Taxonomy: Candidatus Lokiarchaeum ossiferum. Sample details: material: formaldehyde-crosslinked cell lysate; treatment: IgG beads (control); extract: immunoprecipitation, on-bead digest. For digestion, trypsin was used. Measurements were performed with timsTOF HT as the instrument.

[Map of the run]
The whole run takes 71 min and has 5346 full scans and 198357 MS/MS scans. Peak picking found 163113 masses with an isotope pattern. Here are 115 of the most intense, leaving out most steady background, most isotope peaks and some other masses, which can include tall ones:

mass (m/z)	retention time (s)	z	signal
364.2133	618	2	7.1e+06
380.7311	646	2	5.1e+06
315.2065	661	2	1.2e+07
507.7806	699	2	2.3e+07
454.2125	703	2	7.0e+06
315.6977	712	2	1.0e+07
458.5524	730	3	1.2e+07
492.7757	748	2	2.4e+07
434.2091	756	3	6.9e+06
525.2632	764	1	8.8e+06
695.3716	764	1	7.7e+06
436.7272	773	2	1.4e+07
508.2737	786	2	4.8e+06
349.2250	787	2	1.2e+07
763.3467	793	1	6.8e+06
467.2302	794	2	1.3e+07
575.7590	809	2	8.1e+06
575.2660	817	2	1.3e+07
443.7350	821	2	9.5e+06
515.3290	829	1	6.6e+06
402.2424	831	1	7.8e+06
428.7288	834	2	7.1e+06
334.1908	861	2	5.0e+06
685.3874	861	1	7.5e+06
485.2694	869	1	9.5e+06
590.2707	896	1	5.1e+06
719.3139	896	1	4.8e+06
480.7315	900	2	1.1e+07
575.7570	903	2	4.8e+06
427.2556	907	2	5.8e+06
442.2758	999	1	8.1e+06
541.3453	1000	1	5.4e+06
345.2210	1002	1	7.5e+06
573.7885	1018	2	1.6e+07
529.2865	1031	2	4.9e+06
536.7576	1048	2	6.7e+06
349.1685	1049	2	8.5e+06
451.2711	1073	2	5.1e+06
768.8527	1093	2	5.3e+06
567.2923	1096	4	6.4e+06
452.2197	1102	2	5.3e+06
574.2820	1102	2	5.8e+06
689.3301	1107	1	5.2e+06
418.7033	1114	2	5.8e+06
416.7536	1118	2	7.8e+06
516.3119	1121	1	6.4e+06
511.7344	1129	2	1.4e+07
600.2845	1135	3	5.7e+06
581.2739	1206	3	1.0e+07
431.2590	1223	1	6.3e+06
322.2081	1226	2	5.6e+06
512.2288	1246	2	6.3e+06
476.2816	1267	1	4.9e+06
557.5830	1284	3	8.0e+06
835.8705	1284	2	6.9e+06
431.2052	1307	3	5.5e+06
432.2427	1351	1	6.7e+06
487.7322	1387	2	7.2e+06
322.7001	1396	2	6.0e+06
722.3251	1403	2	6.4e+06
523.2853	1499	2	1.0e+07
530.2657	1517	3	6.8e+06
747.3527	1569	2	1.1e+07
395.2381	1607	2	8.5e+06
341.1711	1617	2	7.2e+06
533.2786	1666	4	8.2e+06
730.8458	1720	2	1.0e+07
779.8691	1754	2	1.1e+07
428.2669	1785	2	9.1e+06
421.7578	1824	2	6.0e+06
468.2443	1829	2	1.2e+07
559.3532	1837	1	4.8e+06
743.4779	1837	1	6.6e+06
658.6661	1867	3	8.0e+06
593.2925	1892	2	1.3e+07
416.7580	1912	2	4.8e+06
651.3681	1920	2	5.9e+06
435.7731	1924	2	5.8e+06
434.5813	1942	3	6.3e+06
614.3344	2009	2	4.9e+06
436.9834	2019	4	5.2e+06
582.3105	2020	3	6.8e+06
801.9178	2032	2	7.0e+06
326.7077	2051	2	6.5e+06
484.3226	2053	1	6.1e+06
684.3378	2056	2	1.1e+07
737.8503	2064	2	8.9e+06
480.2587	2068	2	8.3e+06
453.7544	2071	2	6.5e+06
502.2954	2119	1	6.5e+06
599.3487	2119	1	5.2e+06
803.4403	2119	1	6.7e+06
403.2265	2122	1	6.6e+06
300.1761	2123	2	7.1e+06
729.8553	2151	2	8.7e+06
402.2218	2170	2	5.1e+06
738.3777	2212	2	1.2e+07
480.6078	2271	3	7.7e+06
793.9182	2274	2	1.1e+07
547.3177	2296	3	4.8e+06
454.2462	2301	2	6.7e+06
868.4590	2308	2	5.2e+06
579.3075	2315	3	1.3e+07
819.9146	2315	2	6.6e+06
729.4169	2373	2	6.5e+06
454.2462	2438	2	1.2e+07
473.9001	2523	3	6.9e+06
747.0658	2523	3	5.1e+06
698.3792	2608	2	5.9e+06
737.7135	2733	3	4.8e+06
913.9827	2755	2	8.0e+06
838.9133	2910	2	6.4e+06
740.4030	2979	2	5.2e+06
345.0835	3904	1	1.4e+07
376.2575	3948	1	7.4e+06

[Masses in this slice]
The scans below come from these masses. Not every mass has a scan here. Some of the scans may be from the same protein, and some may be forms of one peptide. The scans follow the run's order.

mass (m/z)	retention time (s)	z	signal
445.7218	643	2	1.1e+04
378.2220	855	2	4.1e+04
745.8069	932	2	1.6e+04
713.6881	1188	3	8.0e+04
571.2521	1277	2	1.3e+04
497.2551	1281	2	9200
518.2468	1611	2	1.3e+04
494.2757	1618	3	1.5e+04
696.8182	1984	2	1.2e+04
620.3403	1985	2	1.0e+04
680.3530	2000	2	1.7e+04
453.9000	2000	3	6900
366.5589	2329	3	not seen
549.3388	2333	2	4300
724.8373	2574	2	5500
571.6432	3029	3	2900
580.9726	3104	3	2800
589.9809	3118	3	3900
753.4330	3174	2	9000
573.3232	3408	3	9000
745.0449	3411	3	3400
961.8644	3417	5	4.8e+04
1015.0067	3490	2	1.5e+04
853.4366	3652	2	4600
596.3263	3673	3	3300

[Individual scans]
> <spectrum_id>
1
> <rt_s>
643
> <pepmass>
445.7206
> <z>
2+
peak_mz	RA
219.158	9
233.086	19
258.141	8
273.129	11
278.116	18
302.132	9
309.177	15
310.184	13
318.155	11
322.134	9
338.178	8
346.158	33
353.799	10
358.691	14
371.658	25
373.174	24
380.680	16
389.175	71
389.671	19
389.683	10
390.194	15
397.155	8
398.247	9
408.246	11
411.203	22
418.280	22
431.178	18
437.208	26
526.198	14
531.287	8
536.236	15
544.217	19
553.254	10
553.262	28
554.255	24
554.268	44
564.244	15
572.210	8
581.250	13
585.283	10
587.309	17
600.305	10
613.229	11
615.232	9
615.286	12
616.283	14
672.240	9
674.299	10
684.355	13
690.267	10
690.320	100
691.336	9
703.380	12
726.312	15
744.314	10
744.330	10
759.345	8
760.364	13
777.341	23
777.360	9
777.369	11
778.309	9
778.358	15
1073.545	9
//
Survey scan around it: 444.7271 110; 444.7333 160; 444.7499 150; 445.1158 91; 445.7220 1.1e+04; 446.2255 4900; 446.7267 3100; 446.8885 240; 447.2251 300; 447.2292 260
Assignment: LSHYNEK
P(correct): 99%
Protein: Sulfide dehydrogenase subunit beta (NEF87_003530, A0ABY6HUQ4)
Fragment matches: 690.32 = y5; 389.18 = y6++; 553.26 = y4; 437.21 = p-NH3++; 373.17 = y3-NH3; 544.22 = int HYNE; 390.19 = y3; 536.24 = y4-NH3; 726.31 = b6-H2O; 310.18 = a3; 615.29 = b5; 744.33 = b6; 777.36 = y6; 258.14 = y2-H2O; 759.35 = y6-H2O; 338.18 = b3

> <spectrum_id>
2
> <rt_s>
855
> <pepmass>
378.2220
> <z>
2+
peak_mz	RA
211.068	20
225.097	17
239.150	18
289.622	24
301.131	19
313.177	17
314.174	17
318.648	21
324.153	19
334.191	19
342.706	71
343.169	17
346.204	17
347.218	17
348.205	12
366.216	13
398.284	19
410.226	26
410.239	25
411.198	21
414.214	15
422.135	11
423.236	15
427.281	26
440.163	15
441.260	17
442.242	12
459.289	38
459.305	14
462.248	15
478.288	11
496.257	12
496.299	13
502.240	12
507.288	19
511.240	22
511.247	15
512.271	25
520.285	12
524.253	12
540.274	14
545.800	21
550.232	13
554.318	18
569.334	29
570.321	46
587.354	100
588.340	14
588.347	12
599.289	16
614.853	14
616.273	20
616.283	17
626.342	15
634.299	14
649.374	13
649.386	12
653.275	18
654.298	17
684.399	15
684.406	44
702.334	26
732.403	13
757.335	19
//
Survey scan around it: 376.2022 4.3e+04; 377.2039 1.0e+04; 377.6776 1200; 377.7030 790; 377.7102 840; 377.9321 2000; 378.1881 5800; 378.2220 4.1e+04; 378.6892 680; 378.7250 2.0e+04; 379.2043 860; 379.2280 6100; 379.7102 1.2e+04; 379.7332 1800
Assignment: APQIAQK
P(correct): 55%
Protein: Sulfide dehydrogenase subunit beta (NEF87_003530, A0ABY6HUQ4), if the peptide is right
Fragment matches: 587.35 = y5; 342.71 = y6++; 570.32 = y5-NH3; 684.41 = y6; 459.29 = y4; 410.24 = b4; 334.19 = y6-NH3++; 346.20 = y3

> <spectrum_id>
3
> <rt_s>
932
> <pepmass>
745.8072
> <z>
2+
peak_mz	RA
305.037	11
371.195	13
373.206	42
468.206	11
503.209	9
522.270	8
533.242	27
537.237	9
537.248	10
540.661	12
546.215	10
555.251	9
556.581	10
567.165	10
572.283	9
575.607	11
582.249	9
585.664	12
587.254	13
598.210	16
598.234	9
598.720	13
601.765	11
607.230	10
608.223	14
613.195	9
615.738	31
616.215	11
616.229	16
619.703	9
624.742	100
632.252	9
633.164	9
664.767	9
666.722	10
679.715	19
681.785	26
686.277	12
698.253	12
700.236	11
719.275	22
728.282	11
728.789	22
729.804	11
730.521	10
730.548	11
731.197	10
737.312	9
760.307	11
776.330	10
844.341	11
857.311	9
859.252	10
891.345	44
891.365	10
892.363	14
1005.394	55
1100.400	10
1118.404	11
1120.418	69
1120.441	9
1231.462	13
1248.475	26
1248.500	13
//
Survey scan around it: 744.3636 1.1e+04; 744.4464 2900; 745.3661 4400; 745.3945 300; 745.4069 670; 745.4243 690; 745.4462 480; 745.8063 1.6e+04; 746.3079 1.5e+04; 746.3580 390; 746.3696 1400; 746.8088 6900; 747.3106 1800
Assignment: EIQDNDENC(cam)PEK
P(correct): 99%
Protein: DUF4332 domain-containing protein (NEF87_002450, A0ABY6HRN1)
Fragment matches: 624.74 = y10++; 1120.42 = y9; 1005.39 = y8; 891.35 = y7; 373.21 = y3; 615.74 = y10-H2O++; 533.24 = y4; 1248.48 = y10; 616.23 = y10-NH3++; 371.20 = b3; 1231.46 = y10-NH3; 698.25 = b6-NH3; 468.21 = b4-H2O; 1118.40 = b9; 844.34 = b7; 1100.40 = b9-H2O; 776.33 = y6; 582.25 = b5-H2O; 503.21 = y8++

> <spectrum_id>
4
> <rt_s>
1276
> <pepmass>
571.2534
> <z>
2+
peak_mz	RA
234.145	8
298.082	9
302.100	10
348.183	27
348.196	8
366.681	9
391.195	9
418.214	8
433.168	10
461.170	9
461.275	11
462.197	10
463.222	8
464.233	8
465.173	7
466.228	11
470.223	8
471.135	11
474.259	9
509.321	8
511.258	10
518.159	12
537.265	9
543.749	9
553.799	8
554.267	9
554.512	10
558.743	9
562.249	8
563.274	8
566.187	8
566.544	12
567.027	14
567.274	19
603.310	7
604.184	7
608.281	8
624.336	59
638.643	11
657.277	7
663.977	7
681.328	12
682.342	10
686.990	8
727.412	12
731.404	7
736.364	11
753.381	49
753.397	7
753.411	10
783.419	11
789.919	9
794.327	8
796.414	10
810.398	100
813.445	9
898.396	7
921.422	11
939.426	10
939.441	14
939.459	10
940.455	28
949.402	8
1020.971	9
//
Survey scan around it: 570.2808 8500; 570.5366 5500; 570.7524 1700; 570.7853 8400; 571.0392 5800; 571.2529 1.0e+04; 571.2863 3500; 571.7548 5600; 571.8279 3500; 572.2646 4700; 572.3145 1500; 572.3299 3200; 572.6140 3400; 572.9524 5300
Assignment: SDEGEYLNSK
P(correct): 99%
Protein: Phosphoenolpyruvate carboxykinase [GTP] (pckG, A0ABY6HWC6)
Fragment matches: 810.40 = y7; 624.34 = y5; 753.38 = y6; 348.18 = y3; 939.44 = y8; 461.28 = y4; 921.42 = y8-H2O; 302.10 = int DEG; 391.20 = int YLN; 562.25 = p-H2O++; 470.22 = y8++; 234.15 = y2; 794.33 = b7; 463.22 = int GEYL

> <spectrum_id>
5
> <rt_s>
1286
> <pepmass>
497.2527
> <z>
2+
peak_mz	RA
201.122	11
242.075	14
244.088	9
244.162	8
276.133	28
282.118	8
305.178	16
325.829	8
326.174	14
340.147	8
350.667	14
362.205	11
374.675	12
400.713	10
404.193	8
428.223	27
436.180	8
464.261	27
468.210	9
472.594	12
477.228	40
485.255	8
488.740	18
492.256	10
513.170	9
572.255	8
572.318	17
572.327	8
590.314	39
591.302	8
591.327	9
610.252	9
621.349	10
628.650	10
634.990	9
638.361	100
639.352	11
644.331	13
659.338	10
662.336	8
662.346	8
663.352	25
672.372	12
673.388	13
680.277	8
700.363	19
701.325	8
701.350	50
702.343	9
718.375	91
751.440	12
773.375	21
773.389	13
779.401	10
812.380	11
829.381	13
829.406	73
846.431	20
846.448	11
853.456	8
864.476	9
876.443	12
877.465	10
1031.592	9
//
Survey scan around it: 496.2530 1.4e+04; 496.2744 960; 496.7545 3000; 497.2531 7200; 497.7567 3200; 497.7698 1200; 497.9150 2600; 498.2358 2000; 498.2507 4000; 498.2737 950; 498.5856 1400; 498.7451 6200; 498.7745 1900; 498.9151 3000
Assignment: FQQLDGGTK
P(correct): 99%
Protein: Sulfide dehydrogenase subunit beta (NEF87_003530, A0ABY6HUQ4)
Fragment matches: 718.38 = y7; 829.41 = y8-NH3; 701.35 = y7-NH3; 477.23 = y5; 590.31 = y6; 276.13 = b2; 846.43 = y8; 700.36 = y7-H2O; 488.74 = p-NH3++; 305.18 = y3; 829.38 = b8-H2O; 362.21 = y4; 404.19 = b3

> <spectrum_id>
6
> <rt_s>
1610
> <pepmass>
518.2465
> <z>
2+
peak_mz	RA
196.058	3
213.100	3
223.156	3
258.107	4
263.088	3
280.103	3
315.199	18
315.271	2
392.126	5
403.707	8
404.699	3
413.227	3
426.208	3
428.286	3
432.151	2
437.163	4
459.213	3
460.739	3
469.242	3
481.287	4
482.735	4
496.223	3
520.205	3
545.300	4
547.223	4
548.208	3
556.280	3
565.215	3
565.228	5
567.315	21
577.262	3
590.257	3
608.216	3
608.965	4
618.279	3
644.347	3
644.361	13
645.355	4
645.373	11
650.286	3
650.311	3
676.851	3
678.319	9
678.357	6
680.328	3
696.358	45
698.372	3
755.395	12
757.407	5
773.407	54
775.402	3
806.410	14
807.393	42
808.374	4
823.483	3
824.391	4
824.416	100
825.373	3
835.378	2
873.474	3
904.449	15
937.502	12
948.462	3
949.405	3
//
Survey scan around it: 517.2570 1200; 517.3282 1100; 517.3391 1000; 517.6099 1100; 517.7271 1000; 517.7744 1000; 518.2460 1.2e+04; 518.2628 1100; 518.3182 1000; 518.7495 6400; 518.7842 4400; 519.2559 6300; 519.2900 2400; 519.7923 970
Assignment: MMESEIPAK
P(correct): 99%
Protein: Metallo-beta-lactamase domain-containing protein (NEF87_003180, A0ABY6HTY6)
Fragment matches: 773.41 = y7; 315.20 = y3; 904.45 = y8; 644.36 = y6; 755.40 = y7-H2O; 392.13 = b3; 428.29 = y4; 263.09 = b2; 608.22 = b5

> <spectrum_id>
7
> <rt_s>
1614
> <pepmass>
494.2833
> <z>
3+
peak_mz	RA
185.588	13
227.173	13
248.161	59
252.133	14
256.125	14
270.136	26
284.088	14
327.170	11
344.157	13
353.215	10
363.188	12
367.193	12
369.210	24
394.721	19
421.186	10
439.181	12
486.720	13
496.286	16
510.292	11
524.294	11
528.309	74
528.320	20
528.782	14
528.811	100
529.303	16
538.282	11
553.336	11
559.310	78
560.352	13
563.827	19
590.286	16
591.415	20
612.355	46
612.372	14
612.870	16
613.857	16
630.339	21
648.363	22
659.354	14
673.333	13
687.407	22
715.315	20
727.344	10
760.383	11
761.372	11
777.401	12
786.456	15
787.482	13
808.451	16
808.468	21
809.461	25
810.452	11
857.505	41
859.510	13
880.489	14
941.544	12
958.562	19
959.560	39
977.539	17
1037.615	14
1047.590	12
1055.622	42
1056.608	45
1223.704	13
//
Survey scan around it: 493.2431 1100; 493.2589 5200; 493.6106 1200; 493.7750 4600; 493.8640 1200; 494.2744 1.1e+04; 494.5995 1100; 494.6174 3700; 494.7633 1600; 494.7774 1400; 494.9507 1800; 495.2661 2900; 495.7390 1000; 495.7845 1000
Assignment: VSAPAPTAVKPVDTK
P(correct): 99%
Protein: Gelsolin-like domain-containing protein (NEF87_004609, A0ABY6HXS0)
Fragment matches: 559.31 = y5; 528.31 = y10++; 248.16 = y2; 612.36 = y12++; 1055.62 = y10; 857.51 = y8; 687.41 = y6; 563.83 = y11++; 958.56 = y9; 659.35 = b14-NH3++; 1037.62 = y10-H2O; 1223.70 = y12; 363.19 = y3; 941.54 = y9-NH3; 510.29 = b11++

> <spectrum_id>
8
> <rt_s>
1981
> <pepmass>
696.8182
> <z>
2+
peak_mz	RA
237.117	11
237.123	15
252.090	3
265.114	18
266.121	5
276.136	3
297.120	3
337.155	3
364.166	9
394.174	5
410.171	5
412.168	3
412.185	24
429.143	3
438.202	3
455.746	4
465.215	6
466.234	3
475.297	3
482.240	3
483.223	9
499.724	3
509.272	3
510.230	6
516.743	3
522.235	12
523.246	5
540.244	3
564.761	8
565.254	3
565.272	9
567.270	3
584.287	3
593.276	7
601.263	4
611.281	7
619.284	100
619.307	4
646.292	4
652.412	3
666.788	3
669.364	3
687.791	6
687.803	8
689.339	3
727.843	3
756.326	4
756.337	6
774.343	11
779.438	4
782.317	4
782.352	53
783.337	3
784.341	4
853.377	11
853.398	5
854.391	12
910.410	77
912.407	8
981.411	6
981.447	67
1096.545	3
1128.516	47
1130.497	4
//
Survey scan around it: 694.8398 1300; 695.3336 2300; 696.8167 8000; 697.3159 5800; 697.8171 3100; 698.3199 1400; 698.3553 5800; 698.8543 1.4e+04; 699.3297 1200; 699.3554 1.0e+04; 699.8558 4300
Assignment: TYFAGAYPSAC(cam)GK
P(correct): 99%
Protein: Phosphoenolpyruvate carboxykinase [GTP] (pckG, A0ABY6HWC6)
Fragment matches: 619.28 = y6; 910.41 = y9; 981.45 = y10; 782.35 = y7; 1128.52 = y11; 412.19 = b3; 265.11 = b2; 237.12 = a2; 522.24 = y5; 774.34 = b7; 853.38 = y8; 483.22 = b4; 364.17 = y3; 687.80 = p-H2O++; 564.76 = y11++; 611.28 = b6; 593.28 = b6-H2O; 465.22 = b4-H2O; 756.34 = b7-H2O; 394.17 = b3-H2O; 853.40 = b8-H2O; 646.29 = y12++; 540.24 = b5; 276.14 = int FAG

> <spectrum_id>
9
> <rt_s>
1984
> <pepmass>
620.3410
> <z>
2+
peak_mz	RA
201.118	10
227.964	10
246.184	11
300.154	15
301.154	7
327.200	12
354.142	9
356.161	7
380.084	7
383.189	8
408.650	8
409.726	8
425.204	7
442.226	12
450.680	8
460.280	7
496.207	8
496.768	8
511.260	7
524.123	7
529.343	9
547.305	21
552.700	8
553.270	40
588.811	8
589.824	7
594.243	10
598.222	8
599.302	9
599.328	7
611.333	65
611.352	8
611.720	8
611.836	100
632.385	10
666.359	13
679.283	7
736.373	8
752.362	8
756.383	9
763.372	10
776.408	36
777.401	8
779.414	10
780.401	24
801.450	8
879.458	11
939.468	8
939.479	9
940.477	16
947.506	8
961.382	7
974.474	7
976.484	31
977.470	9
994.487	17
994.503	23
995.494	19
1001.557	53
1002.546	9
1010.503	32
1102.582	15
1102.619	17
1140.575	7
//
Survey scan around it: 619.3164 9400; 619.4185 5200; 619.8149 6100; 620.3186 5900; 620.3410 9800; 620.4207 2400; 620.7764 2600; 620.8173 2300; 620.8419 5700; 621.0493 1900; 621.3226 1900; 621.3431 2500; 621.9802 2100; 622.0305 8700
Assignment: HTSLNLNVDVK
P(correct): 99%
Protein: Carboxypeptidase regulatory-like domain-containing protein (NEF87_005053, A0ABY6HZG1)
Fragment matches: 611.84 = p-NH3++; 611.33 = p-H2O++; 1001.56 = y9; 553.27 = b5; 976.48 = b9-H2O; 780.40 = b7; 994.50 = b9; 1102.62 = y10; 666.36 = b6; 246.18 = y2; 879.46 = b8; 763.37 = b7-NH3; 977.47 = b9-NH3; 801.45 = y7; 460.28 = y4
Probable co-eluting peptide: VEAYTQIC(cam)VR, 2+, precursor 619.81. Ions: 300.15 = b3; 547.31 = y4; 776.41 = y6; 939.48 = y7

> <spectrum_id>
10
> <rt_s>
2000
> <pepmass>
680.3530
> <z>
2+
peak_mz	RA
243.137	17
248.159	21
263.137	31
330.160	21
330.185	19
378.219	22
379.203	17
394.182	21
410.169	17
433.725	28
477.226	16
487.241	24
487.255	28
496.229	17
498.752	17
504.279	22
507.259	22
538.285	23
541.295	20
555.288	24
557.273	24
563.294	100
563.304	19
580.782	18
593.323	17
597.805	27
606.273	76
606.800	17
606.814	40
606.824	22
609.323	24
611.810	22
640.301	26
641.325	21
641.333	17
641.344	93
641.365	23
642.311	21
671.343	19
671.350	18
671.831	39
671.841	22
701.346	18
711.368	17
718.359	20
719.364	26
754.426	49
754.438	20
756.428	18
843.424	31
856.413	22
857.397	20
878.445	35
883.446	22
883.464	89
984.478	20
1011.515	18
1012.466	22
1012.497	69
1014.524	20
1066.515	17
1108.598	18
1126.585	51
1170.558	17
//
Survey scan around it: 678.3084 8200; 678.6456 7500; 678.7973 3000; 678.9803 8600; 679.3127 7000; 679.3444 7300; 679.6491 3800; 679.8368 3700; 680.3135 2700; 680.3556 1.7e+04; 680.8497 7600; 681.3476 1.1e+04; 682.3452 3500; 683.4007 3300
Assignment: FSLEEIHQQTK
P(correct): 99%
Protein: DUF4332 domain-containing protein (NEF87_002450, A0ABY6HRN1)
Fragment matches: 563.29 = y9++; 883.46 = y7; 606.27 = b5; 1012.50 = y8; 754.43 = y6; 606.81 = y10++; 671.83 = p-NH3++; 487.26 = y4-NH3; 433.73 = y7-NH3++; 597.81 = y10-H2O++; 719.36 = b6; 671.84 = p-H2O++ 13C; 856.41 = b7; 504.28 = y4; 248.16 = y2; 394.18 = int HQQ; 984.48 = b8; 671.34 = p-H2O++; 330.19 = b3-H2O; 701.35 = b6-H2O; 641.33 = y5; 477.23 = b4

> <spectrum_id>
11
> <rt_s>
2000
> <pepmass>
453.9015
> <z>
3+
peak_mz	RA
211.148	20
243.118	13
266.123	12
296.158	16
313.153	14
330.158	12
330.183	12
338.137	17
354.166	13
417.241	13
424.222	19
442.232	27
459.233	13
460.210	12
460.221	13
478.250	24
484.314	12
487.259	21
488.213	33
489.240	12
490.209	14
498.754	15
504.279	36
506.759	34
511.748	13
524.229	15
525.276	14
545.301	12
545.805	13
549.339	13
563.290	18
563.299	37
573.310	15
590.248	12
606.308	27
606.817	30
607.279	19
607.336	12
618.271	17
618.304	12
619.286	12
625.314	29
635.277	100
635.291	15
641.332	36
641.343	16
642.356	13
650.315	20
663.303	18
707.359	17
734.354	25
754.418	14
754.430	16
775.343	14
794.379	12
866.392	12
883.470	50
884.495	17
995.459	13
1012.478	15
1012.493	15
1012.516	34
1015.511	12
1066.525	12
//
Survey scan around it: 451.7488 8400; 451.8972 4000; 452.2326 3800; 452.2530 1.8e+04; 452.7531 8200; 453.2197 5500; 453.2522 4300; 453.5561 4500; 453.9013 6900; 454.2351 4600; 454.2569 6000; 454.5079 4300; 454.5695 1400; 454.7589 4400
Same neutral mass as scan 10, in a different charge state and at about the same time. Shared peaks include scan 10's y4, y5, y6, y7, y8, y9++ and y10++.
Assignment: FSLEEIHQQTK
P(correct): 99%
Protein: DUF4332 domain-containing protein (NEF87_002450, A0ABY6HRN1)
Fragment matches: 883.47 = y7; 563.30 = y9++; 641.33 = y5; 504.28 = y4; 1012.52 = y8; 506.76 = y8++; 606.82 = y10++; 442.23 = y7++; 487.26 = y4-NH3; 754.42 = y6; 459.23 = b4-H2O; 330.18 = b3-H2O

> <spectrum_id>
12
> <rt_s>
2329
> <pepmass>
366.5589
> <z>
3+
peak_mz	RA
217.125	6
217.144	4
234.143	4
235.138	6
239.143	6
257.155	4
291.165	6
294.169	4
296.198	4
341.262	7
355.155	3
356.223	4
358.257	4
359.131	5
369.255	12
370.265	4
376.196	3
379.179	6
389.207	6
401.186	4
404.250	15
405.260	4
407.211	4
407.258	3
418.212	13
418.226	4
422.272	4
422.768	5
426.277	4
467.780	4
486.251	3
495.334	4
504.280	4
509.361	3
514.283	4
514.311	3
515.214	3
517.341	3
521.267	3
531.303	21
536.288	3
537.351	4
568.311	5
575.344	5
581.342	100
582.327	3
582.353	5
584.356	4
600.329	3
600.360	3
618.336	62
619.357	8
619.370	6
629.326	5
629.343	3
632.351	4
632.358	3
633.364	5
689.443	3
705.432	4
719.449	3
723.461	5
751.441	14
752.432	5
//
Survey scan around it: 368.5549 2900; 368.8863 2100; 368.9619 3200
Assignment: VRIPDLGISK
P(correct): 95%
Protein: Metallo-beta-lactamase domain-containing protein (NEF87_003180, A0ABY6HTY6)
Fragment matches: 581.34 = b5; 404.25 = y4; 751.44 = b7; 369.26 = b3; 341.26 = a3; 234.14 = y2; 467.78 = b9-NH3++; 517.34 = y5; 632.36 = y6

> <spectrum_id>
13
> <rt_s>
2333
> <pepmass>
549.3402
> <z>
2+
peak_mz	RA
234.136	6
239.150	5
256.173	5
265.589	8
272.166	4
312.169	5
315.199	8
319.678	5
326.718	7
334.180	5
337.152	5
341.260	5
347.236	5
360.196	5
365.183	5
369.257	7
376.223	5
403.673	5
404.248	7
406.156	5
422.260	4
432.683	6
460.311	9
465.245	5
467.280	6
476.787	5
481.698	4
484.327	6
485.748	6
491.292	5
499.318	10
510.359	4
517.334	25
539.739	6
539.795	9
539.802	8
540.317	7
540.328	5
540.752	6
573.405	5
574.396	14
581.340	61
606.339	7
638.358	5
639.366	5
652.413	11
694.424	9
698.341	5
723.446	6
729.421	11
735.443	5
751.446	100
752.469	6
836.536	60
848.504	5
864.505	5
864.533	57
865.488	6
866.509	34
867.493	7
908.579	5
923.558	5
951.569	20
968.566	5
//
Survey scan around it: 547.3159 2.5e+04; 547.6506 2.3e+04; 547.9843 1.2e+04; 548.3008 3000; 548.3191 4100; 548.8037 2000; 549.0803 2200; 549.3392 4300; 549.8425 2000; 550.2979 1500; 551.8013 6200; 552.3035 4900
The same neutral mass as scan 12, at another charge and at about the same time. Recurring here: that scan's b3, b5, b7, y4 and y5.
Assignment: VRIPDLGISK
P(correct): 99%
Protein: Metallo-beta-lactamase domain-containing protein (NEF87_003180, A0ABY6HTY6)
Fragment matches: 751.45 = b7; 581.34 = b5; 836.54 = a8; 864.53 = b8; 517.33 = y5; 951.57 = b9; 729.42 = y7; 499.32 = y5-H2O; 694.42 = b6; 404.25 = y4; 369.26 = b3; 467.28 = b9-H2O++; 723.45 = a7; 256.17 = b2; 491.29 = y9-NH3++; 341.26 = a3; 376.22 = b7++; 540.33 = p-H2O++; 239.15 = b2-NH3

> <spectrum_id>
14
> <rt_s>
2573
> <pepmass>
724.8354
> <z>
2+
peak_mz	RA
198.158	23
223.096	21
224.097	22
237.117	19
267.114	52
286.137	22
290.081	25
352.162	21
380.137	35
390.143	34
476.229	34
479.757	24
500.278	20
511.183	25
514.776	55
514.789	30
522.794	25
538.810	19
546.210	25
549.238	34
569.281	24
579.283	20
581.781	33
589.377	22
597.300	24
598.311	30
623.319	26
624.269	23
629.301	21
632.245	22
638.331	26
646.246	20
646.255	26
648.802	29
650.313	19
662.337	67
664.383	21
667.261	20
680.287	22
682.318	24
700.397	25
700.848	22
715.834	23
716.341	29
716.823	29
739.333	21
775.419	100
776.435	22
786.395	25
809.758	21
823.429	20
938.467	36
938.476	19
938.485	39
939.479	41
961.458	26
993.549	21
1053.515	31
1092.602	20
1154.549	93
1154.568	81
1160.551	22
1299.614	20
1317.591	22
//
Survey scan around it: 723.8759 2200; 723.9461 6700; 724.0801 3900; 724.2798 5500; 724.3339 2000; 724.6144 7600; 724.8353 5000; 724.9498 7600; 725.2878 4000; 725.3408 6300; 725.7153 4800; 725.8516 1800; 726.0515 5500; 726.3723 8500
Assignment: MYTDYLITDADK
P(correct): 90%
Protein: Phosphoenolpyruvate carboxykinase [GTP] (pckG, A0ABY6HWC6)
Fragment matches: 775.42 = y7; 1154.55 = y10; 662.34 = y6; 267.11 = a2; 938.49 = y8; 1053.52 = y9; 716.34 = p-H2O++ 13C; 511.18 = b4; 715.83 = p-H2O++; 1299.61 = y11-H2O; 650.31 = y11-H2O++

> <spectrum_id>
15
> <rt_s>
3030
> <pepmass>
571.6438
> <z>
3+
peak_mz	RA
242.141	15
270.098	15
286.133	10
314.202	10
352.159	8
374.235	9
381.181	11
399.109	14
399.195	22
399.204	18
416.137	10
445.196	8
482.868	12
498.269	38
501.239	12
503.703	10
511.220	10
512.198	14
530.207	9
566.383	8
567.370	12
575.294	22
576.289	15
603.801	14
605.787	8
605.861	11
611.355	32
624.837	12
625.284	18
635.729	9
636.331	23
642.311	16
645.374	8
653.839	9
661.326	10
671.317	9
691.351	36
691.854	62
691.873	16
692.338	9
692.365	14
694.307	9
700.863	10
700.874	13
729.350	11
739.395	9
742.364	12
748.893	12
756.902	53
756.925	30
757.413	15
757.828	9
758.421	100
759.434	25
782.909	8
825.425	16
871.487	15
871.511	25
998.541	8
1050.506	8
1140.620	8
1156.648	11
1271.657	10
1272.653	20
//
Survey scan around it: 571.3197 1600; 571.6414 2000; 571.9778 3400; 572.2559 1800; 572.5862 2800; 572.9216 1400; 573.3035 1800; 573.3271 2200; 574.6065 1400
Assignment: TVIQDGDLIFIVHDK
P(correct): 99%
Protein: tRNA (adenine(58)-N(1))-methyltransferase catalytic subunit TRM61 C-terminal domain-containing protein (NEF87_004049, A0ABY6HYX8)
Fragment matches: 758.42 = y6; 691.85 = y12-NH3++; 756.90 = y13++; 498.27 = y4; 691.35 = y12-H2O++; 611.36 = y5; 871.51 = y7; 636.33 = y11++; 399.20 = y3; 729.35 = b7; 1156.65 = y10; 381.18 = y3-H2O; 1271.66 = y11; 314.20 = b3

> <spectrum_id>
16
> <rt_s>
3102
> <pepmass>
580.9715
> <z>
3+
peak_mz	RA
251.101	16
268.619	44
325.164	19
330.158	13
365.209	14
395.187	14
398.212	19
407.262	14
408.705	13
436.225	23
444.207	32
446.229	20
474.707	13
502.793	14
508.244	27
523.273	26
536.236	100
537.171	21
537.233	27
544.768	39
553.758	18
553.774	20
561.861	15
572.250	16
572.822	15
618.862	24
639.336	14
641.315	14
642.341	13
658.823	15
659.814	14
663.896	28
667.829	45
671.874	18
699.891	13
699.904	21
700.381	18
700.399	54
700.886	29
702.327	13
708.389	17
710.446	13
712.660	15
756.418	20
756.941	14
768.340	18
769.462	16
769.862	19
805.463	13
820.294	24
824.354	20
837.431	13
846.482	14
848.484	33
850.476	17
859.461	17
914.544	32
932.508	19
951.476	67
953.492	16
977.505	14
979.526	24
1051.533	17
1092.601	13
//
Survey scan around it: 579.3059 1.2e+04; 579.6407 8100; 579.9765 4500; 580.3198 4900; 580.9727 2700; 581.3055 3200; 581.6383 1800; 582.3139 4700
Assignment: HNFHILENTIDFIK
P(correct): 99%
Protein: DUF4332 domain-containing protein (NEF87_002450, A0ABY6HRN1)
Fragment matches: 536.24 = b4; 667.83 = b11++; 268.62 = b4++; 544.77 = b9-H2O++; 444.21 = int NTID; 508.24 = a4; 979.53 = y8; 446.23 = b7++; 553.77 = b9++; 325.16 = b5++; 671.87 = y11++; 850.48 = y7; 658.82 = b11-H2O++; 407.26 = y3; 1092.60 = y9

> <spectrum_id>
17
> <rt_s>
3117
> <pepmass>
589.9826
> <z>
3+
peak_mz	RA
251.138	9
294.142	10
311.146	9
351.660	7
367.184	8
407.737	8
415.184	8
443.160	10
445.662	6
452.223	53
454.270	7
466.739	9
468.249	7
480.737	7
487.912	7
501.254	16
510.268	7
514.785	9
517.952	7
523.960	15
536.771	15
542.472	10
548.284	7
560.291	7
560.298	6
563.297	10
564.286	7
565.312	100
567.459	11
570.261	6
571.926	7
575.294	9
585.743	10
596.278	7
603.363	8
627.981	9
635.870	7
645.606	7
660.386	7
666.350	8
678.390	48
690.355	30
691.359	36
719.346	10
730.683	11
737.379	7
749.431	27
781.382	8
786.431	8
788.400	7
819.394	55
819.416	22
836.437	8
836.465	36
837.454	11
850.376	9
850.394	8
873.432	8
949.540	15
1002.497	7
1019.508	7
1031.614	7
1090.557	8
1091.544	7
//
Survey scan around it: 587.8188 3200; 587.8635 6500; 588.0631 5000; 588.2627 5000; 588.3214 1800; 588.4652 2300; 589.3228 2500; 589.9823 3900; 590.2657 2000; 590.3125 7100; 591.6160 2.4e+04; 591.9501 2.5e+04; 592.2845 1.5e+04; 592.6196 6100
Assignment: LHDPAGVEISAILYGGR
P(correct): 90%
Protein: Phosphoenolpyruvate carboxykinase [GTP] (pckG, A0ABY6HWC6)
Fragment matches: 565.31 = y5; 819.39 = b8; 452.22 = y4; 678.39 = y6; 836.47 = y8; 690.36 = b7; 749.43 = y7; 819.42 = y16-NH3++; 501.25 = b10-H2O++; 949.54 = y9; 536.77 = b11-H2O++; 466.74 = b9++; 1090.56 = b11; 548.28 = y5-NH3; 1019.51 = b10; 510.27 = b10++; 788.40 = b16-H2O++

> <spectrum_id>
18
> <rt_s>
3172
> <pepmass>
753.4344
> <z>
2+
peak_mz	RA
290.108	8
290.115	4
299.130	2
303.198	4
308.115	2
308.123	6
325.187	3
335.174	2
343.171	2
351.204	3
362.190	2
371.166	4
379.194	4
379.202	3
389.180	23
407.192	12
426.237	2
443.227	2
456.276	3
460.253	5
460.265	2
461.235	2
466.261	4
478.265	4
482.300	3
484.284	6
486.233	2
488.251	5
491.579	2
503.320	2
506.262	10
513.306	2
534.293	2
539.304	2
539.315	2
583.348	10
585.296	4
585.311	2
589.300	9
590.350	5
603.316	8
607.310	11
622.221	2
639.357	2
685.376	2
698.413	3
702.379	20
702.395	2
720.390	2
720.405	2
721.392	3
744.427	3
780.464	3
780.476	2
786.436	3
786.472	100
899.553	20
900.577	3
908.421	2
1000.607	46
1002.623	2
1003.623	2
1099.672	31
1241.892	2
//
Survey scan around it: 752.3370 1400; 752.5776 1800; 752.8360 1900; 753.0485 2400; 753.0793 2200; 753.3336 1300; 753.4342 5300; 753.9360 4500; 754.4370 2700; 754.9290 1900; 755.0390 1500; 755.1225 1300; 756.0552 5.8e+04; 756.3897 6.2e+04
Assignment: GYSVVTIPVSSIVGK
P(correct): 99%
Protein: Carboxypeptidase regulatory-like domain-containing protein (NEF87_005053, A0ABY6HZG1)
Fragment matches: 786.47 = y8; 1000.61 = y10; 1099.67 = y11; 389.18 = b4-H2O; 899.55 = y9; 702.38 = b7-H2O; 407.19 = b4; 607.31 = b6; 506.26 = b5; 583.35 = int PVSSIV; 589.30 = b6-H2O; 308.12 = b3; 488.25 = b5-H2O; 590.35 = y6; 379.19 = a4; 303.20 = y3; 478.27 = a5; 290.12 = b3-H2O; 744.43 = p-H2O++; 720.39 = b7; 503.32 = y5

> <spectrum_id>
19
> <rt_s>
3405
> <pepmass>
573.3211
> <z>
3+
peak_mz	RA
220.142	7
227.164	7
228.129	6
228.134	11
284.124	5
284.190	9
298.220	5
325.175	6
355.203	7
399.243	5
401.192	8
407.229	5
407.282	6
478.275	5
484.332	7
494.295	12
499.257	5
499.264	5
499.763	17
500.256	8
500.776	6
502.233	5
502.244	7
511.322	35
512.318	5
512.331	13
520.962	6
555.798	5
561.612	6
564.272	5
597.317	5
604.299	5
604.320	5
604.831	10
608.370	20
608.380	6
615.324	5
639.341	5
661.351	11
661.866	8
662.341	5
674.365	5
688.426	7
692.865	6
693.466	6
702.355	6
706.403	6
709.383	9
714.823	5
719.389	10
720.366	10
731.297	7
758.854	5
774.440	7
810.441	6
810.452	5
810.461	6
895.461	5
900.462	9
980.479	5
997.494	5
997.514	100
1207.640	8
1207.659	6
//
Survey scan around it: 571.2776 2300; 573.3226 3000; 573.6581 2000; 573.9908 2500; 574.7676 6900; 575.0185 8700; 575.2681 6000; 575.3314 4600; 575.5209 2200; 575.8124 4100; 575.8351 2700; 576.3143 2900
Assignment: VALLNPLPGDIISHMK
P(correct): 99%
Protein: tRNA (adenine(58)-N(1))-methyltransferase catalytic subunit TRM61 C-terminal domain-containing protein (NEF87_004049, A0ABY6HYX8)
Fragment matches: 997.51 = y9; 511.32 = b5; 494.30 = b5-NH3; 228.13 = int LN; 661.35 = y12++; 709.38 = y13-NH3++; 900.46 = y8; 774.44 = y14++; 502.24 = y4; 1207.66 = y11; 608.38 = b6; 604.32 = y11++; 499.26 = y9++; 555.80 = y10++; 597.32 = y5-H2O; 980.48 = y9-NH3; 615.32 = y5

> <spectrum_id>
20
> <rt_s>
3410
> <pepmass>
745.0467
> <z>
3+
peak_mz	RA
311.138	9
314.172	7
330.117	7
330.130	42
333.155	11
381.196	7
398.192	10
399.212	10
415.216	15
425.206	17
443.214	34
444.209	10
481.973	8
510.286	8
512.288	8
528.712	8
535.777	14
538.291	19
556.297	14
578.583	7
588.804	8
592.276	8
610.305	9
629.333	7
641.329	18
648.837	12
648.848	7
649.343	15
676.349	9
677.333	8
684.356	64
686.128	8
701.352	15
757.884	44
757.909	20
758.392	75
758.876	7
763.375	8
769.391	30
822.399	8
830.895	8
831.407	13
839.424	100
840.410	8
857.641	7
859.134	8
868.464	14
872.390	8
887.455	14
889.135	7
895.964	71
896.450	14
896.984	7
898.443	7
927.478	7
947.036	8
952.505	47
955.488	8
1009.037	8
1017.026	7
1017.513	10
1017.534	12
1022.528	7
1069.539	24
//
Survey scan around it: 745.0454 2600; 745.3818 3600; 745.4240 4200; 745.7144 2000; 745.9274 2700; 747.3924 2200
Assignment: EAELLYFANINSVQELSHR
P(correct): 99%
Protein: DUF4332 domain-containing protein (NEF87_002450, A0ABY6HRN1)
Fragment matches: 839.42 = y14++; 758.39 = y13++ 13C; 895.96 = y15++; 684.36 = y12++; 952.51 = y16++; 757.88 = y13++; 330.13 = b3; 443.21 = b4; 769.39 = y6; 1069.54 = y9; 538.29 = b5-H2O; 641.33 = y5; 425.21 = b4-H2O; 701.35 = b6-H2O; 649.34 = y11++ 13C; 415.22 = a4; 887.46 = y15-NH3++; 556.30 = b5; 868.46 = y7; 648.84 = y11++; 1017.53 = y17++ 13C; 333.16 = int FAN; 444.21 = int SVQE; 399.21 = y3; 311.14 = int YF; 512.29 = y4; 955.49 = y8; 314.17 = int AEL; 381.20 = y3-H2O; 1017.03 = y17++

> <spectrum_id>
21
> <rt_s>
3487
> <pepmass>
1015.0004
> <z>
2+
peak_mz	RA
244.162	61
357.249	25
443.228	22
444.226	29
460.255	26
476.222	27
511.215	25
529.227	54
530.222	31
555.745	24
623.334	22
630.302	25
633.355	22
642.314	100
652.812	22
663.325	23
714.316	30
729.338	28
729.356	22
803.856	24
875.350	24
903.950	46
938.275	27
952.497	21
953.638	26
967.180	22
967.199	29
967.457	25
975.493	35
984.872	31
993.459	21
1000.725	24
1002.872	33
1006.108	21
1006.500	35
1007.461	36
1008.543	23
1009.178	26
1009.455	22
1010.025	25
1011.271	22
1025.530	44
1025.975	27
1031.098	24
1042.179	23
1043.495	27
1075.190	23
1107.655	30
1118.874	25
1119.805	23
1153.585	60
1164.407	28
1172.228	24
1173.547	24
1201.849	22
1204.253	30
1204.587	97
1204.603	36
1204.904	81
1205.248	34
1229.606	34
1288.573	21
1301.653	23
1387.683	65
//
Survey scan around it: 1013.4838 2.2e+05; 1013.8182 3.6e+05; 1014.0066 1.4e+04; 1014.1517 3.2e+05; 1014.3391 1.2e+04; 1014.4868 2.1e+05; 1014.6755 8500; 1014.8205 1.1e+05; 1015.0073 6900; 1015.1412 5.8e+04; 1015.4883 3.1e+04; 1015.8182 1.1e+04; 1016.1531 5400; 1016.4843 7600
Assignment: VENGEISFQTGSFFEIPK
P(correct): 90%
Protein: Gelsolin-like domain-containing protein (NEF87_004609, A0ABY6HXS0)
Fragment matches: 642.31 = b6; 1387.68 = y12; 244.16 = y2; 1153.59 = y10; 529.23 = b5; 1025.53 = y9; 1006.50 = p-NH3++; 729.34 = b7; 357.25 = y3; 511.22 = b5-H2O; 633.36 = y5

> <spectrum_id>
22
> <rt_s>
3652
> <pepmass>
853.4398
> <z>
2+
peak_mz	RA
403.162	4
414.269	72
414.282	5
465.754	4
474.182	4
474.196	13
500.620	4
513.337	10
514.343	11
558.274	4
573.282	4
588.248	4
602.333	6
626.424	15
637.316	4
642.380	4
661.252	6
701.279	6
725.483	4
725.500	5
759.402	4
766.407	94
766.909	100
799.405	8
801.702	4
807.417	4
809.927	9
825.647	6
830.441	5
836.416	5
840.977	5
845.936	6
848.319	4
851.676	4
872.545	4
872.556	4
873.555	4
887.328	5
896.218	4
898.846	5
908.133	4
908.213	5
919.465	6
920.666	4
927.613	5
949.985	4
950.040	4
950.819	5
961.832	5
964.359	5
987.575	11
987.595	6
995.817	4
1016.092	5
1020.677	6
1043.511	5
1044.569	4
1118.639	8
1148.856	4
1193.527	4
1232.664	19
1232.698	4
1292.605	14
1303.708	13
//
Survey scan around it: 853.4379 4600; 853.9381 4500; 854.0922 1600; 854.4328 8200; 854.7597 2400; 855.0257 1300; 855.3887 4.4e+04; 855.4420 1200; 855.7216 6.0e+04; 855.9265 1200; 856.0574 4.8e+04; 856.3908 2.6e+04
Assignment: SSPMANMDFVIVPLGK
P(correct): 99%
Protein: Phosphoenolpyruvate carboxykinase [GTP] (pckG, A0ABY6HWC6)
Fragment matches: 766.91 = y14++ 13C; 766.41 = y14++; 414.27 = y4; 1232.66 = y11; 626.42 = y6; 1292.61 = b12; 474.20 = b5; 1303.71 = y12; 513.34 = y5; 809.93 = y15++; 1118.64 = y10; 701.28 = b7-H2O; 987.60 = y9; 964.36 = b9-NH3; 725.50 = y7; 403.16 = b4; 588.25 = b6; 1193.53 = b11; 872.56 = y8

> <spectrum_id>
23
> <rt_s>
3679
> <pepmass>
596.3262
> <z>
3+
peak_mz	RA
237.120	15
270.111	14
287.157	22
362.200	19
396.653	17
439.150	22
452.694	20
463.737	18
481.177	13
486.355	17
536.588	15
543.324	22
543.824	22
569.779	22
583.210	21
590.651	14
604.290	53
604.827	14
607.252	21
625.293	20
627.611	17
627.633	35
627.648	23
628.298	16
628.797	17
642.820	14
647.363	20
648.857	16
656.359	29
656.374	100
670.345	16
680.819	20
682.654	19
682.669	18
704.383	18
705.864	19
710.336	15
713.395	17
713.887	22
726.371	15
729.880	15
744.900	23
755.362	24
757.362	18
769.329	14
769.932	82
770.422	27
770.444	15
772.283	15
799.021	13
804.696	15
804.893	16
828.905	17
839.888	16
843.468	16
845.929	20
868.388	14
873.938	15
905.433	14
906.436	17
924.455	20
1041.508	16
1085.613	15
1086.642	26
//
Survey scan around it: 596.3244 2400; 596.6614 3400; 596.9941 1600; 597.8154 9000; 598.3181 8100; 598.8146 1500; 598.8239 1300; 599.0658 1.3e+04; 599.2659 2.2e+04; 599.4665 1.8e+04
Assignment: TFLNPEHSVFELIIK
P(correct): 90%
Protein: Sulfide dehydrogenase subunit beta (NEF87_003530, A0ABY6HUQ4)
Fragment matches: 656.37 = y11++; 769.93 = y13++; 543.32 = y9++; 543.82 = y9++ 13C; 647.36 = y11-H2O++; 362.20 = b3; 704.38 = y12-H2O++; 713.40 = y12++; 843.47 = y14++; 590.65 = p-NH3+++

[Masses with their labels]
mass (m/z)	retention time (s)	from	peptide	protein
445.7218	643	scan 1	LSHYNEK	Sulfide dehydrogenase subunit beta (A0ABY6HUQ4)
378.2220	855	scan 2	APQIAQK (uncertain)	Sulfide dehydrogenase subunit beta (A0ABY6HUQ4), if the peptide is right
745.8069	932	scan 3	EIQDNDENC(cam)PEK	DUF4332 domain-containing protein (A0ABY6HRN1)
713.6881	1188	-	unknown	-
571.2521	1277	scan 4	SDEGEYLNSK	pckG
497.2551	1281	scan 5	FQQLDGGTK	Sulfide dehydrogenase subunit beta (A0ABY6HUQ4)
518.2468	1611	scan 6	MMESEIPAK	Metallo-beta-lactamase domain-containing protein (A0ABY6HTY6)
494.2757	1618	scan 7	VSAPAPTAVKPVDTK	Gelsolin-like domain-containing protein (A0ABY6HXS0)
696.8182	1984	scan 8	TYFAGAYPSAC(cam)GK	pckG
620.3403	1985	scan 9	HTSLNLNVDVK	Carboxypeptidase regulatory-like domain-containing protein (A0ABY6HZG1)
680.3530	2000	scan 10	FSLEEIHQQTK	DUF4332 domain-containing protein (A0ABY6HRN1)
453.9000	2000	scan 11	FSLEEIHQQTK	DUF4332 domain-containing protein (A0ABY6HRN1)
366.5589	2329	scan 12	VRIPDLGISK	Metallo-beta-lactamase domain-containing protein (A0ABY6HTY6)
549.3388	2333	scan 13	VRIPDLGISK	Metallo-beta-lactamase domain-containing protein (A0ABY6HTY6)
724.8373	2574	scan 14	MYTDYLITDADK	pckG
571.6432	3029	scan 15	TVIQDGDLIFIVHDK	tRNA (adenine(58)-N(1))-methyltransferase catalytic subunit TRM61 C-terminal domain-containing protein (A0ABY6HYX8)
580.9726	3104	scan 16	HNFHILENTIDFIK	DUF4332 domain-containing protein (A0ABY6HRN1)
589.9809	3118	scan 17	LHDPAGVEISAILYGGR	pckG
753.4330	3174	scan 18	GYSVVTIPVSSIVGK	Carboxypeptidase regulatory-like domain-containing protein (A0ABY6HZG1)
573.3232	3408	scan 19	VALLNPLPGDIISHMK	tRNA (adenine(58)-N(1))-methyltransferase catalytic subunit TRM61 C-terminal domain-containing protein (A0ABY6HYX8)
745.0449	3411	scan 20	EAELLYFANINSVQELSHR	DUF4332 domain-containing protein (A0ABY6HRN1)
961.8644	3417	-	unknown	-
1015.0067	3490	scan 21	VENGEISFQTGSFFEIPK	Gelsolin-like domain-containing protein (A0ABY6HXS0)
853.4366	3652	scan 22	SSPMANMDFVIVPLGK	pckG
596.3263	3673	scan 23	TFLNPEHSVFELIIK	Sulfide dehydrogenase subunit beta (A0ABY6HUQ4)

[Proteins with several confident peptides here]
- Scans 1, 5 and 23: 3 peptides of Sulfide dehydrogenase subunit beta (NEF87_003530, A0ABY6HUQ4). These scans cover residues 9-23, 235-243 and 277-283 of its 299 residues. Scan 2 may belong here too.
- Scans 3, 10, 11, 16 and 20: 4 peptides of DUF4332 domain-containing protein (NEF87_002450, A0ABY6HRN1). These scans cover residues 34-44, 69-87, 182-195 and 232-243 of its 260 residues.
- Scans 4, 8, 14, 17 and 22: 5 peptides of Phosphoenolpyruvate carboxykinase [GTP] (pckG, A0ABY6HWC6). These scans cover residues 5-16, 269-281, 412-428, 469-484 and 511-520 of its 630 residues.
- Scans 6, 12 and 13: 2 peptides of Metallo-beta-lactamase domain-containing protein (NEF87_003180, A0ABY6HTY6). These scans cover residues 96-104 and 128-137 of its 283 residues.
- Scans 7 and 21: 2 peptides of Gelsolin-like domain-containing protein (NEF87_004609, A0ABY6HXS0). These scans cover residues 152-166 and 210-227 of its 240 residues.
- Scans 9 and 18: 2 peptides of Carboxypeptidase regulatory-like domain-containing protein (NEF87_005053, A0ABY6HZG1). These scans cover residues 377-391 and 823-833 of its 1303 residues.
- Scans 15 and 19: 2 peptides of tRNA (adenine(58)-N(1))-methyltransferase catalytic subunit TRM61 C-terminal domain-containing protein (NEF87_004049, A0ABY6HYX8). These scans cover residues 11-25 and 69-84 of its 483 residues.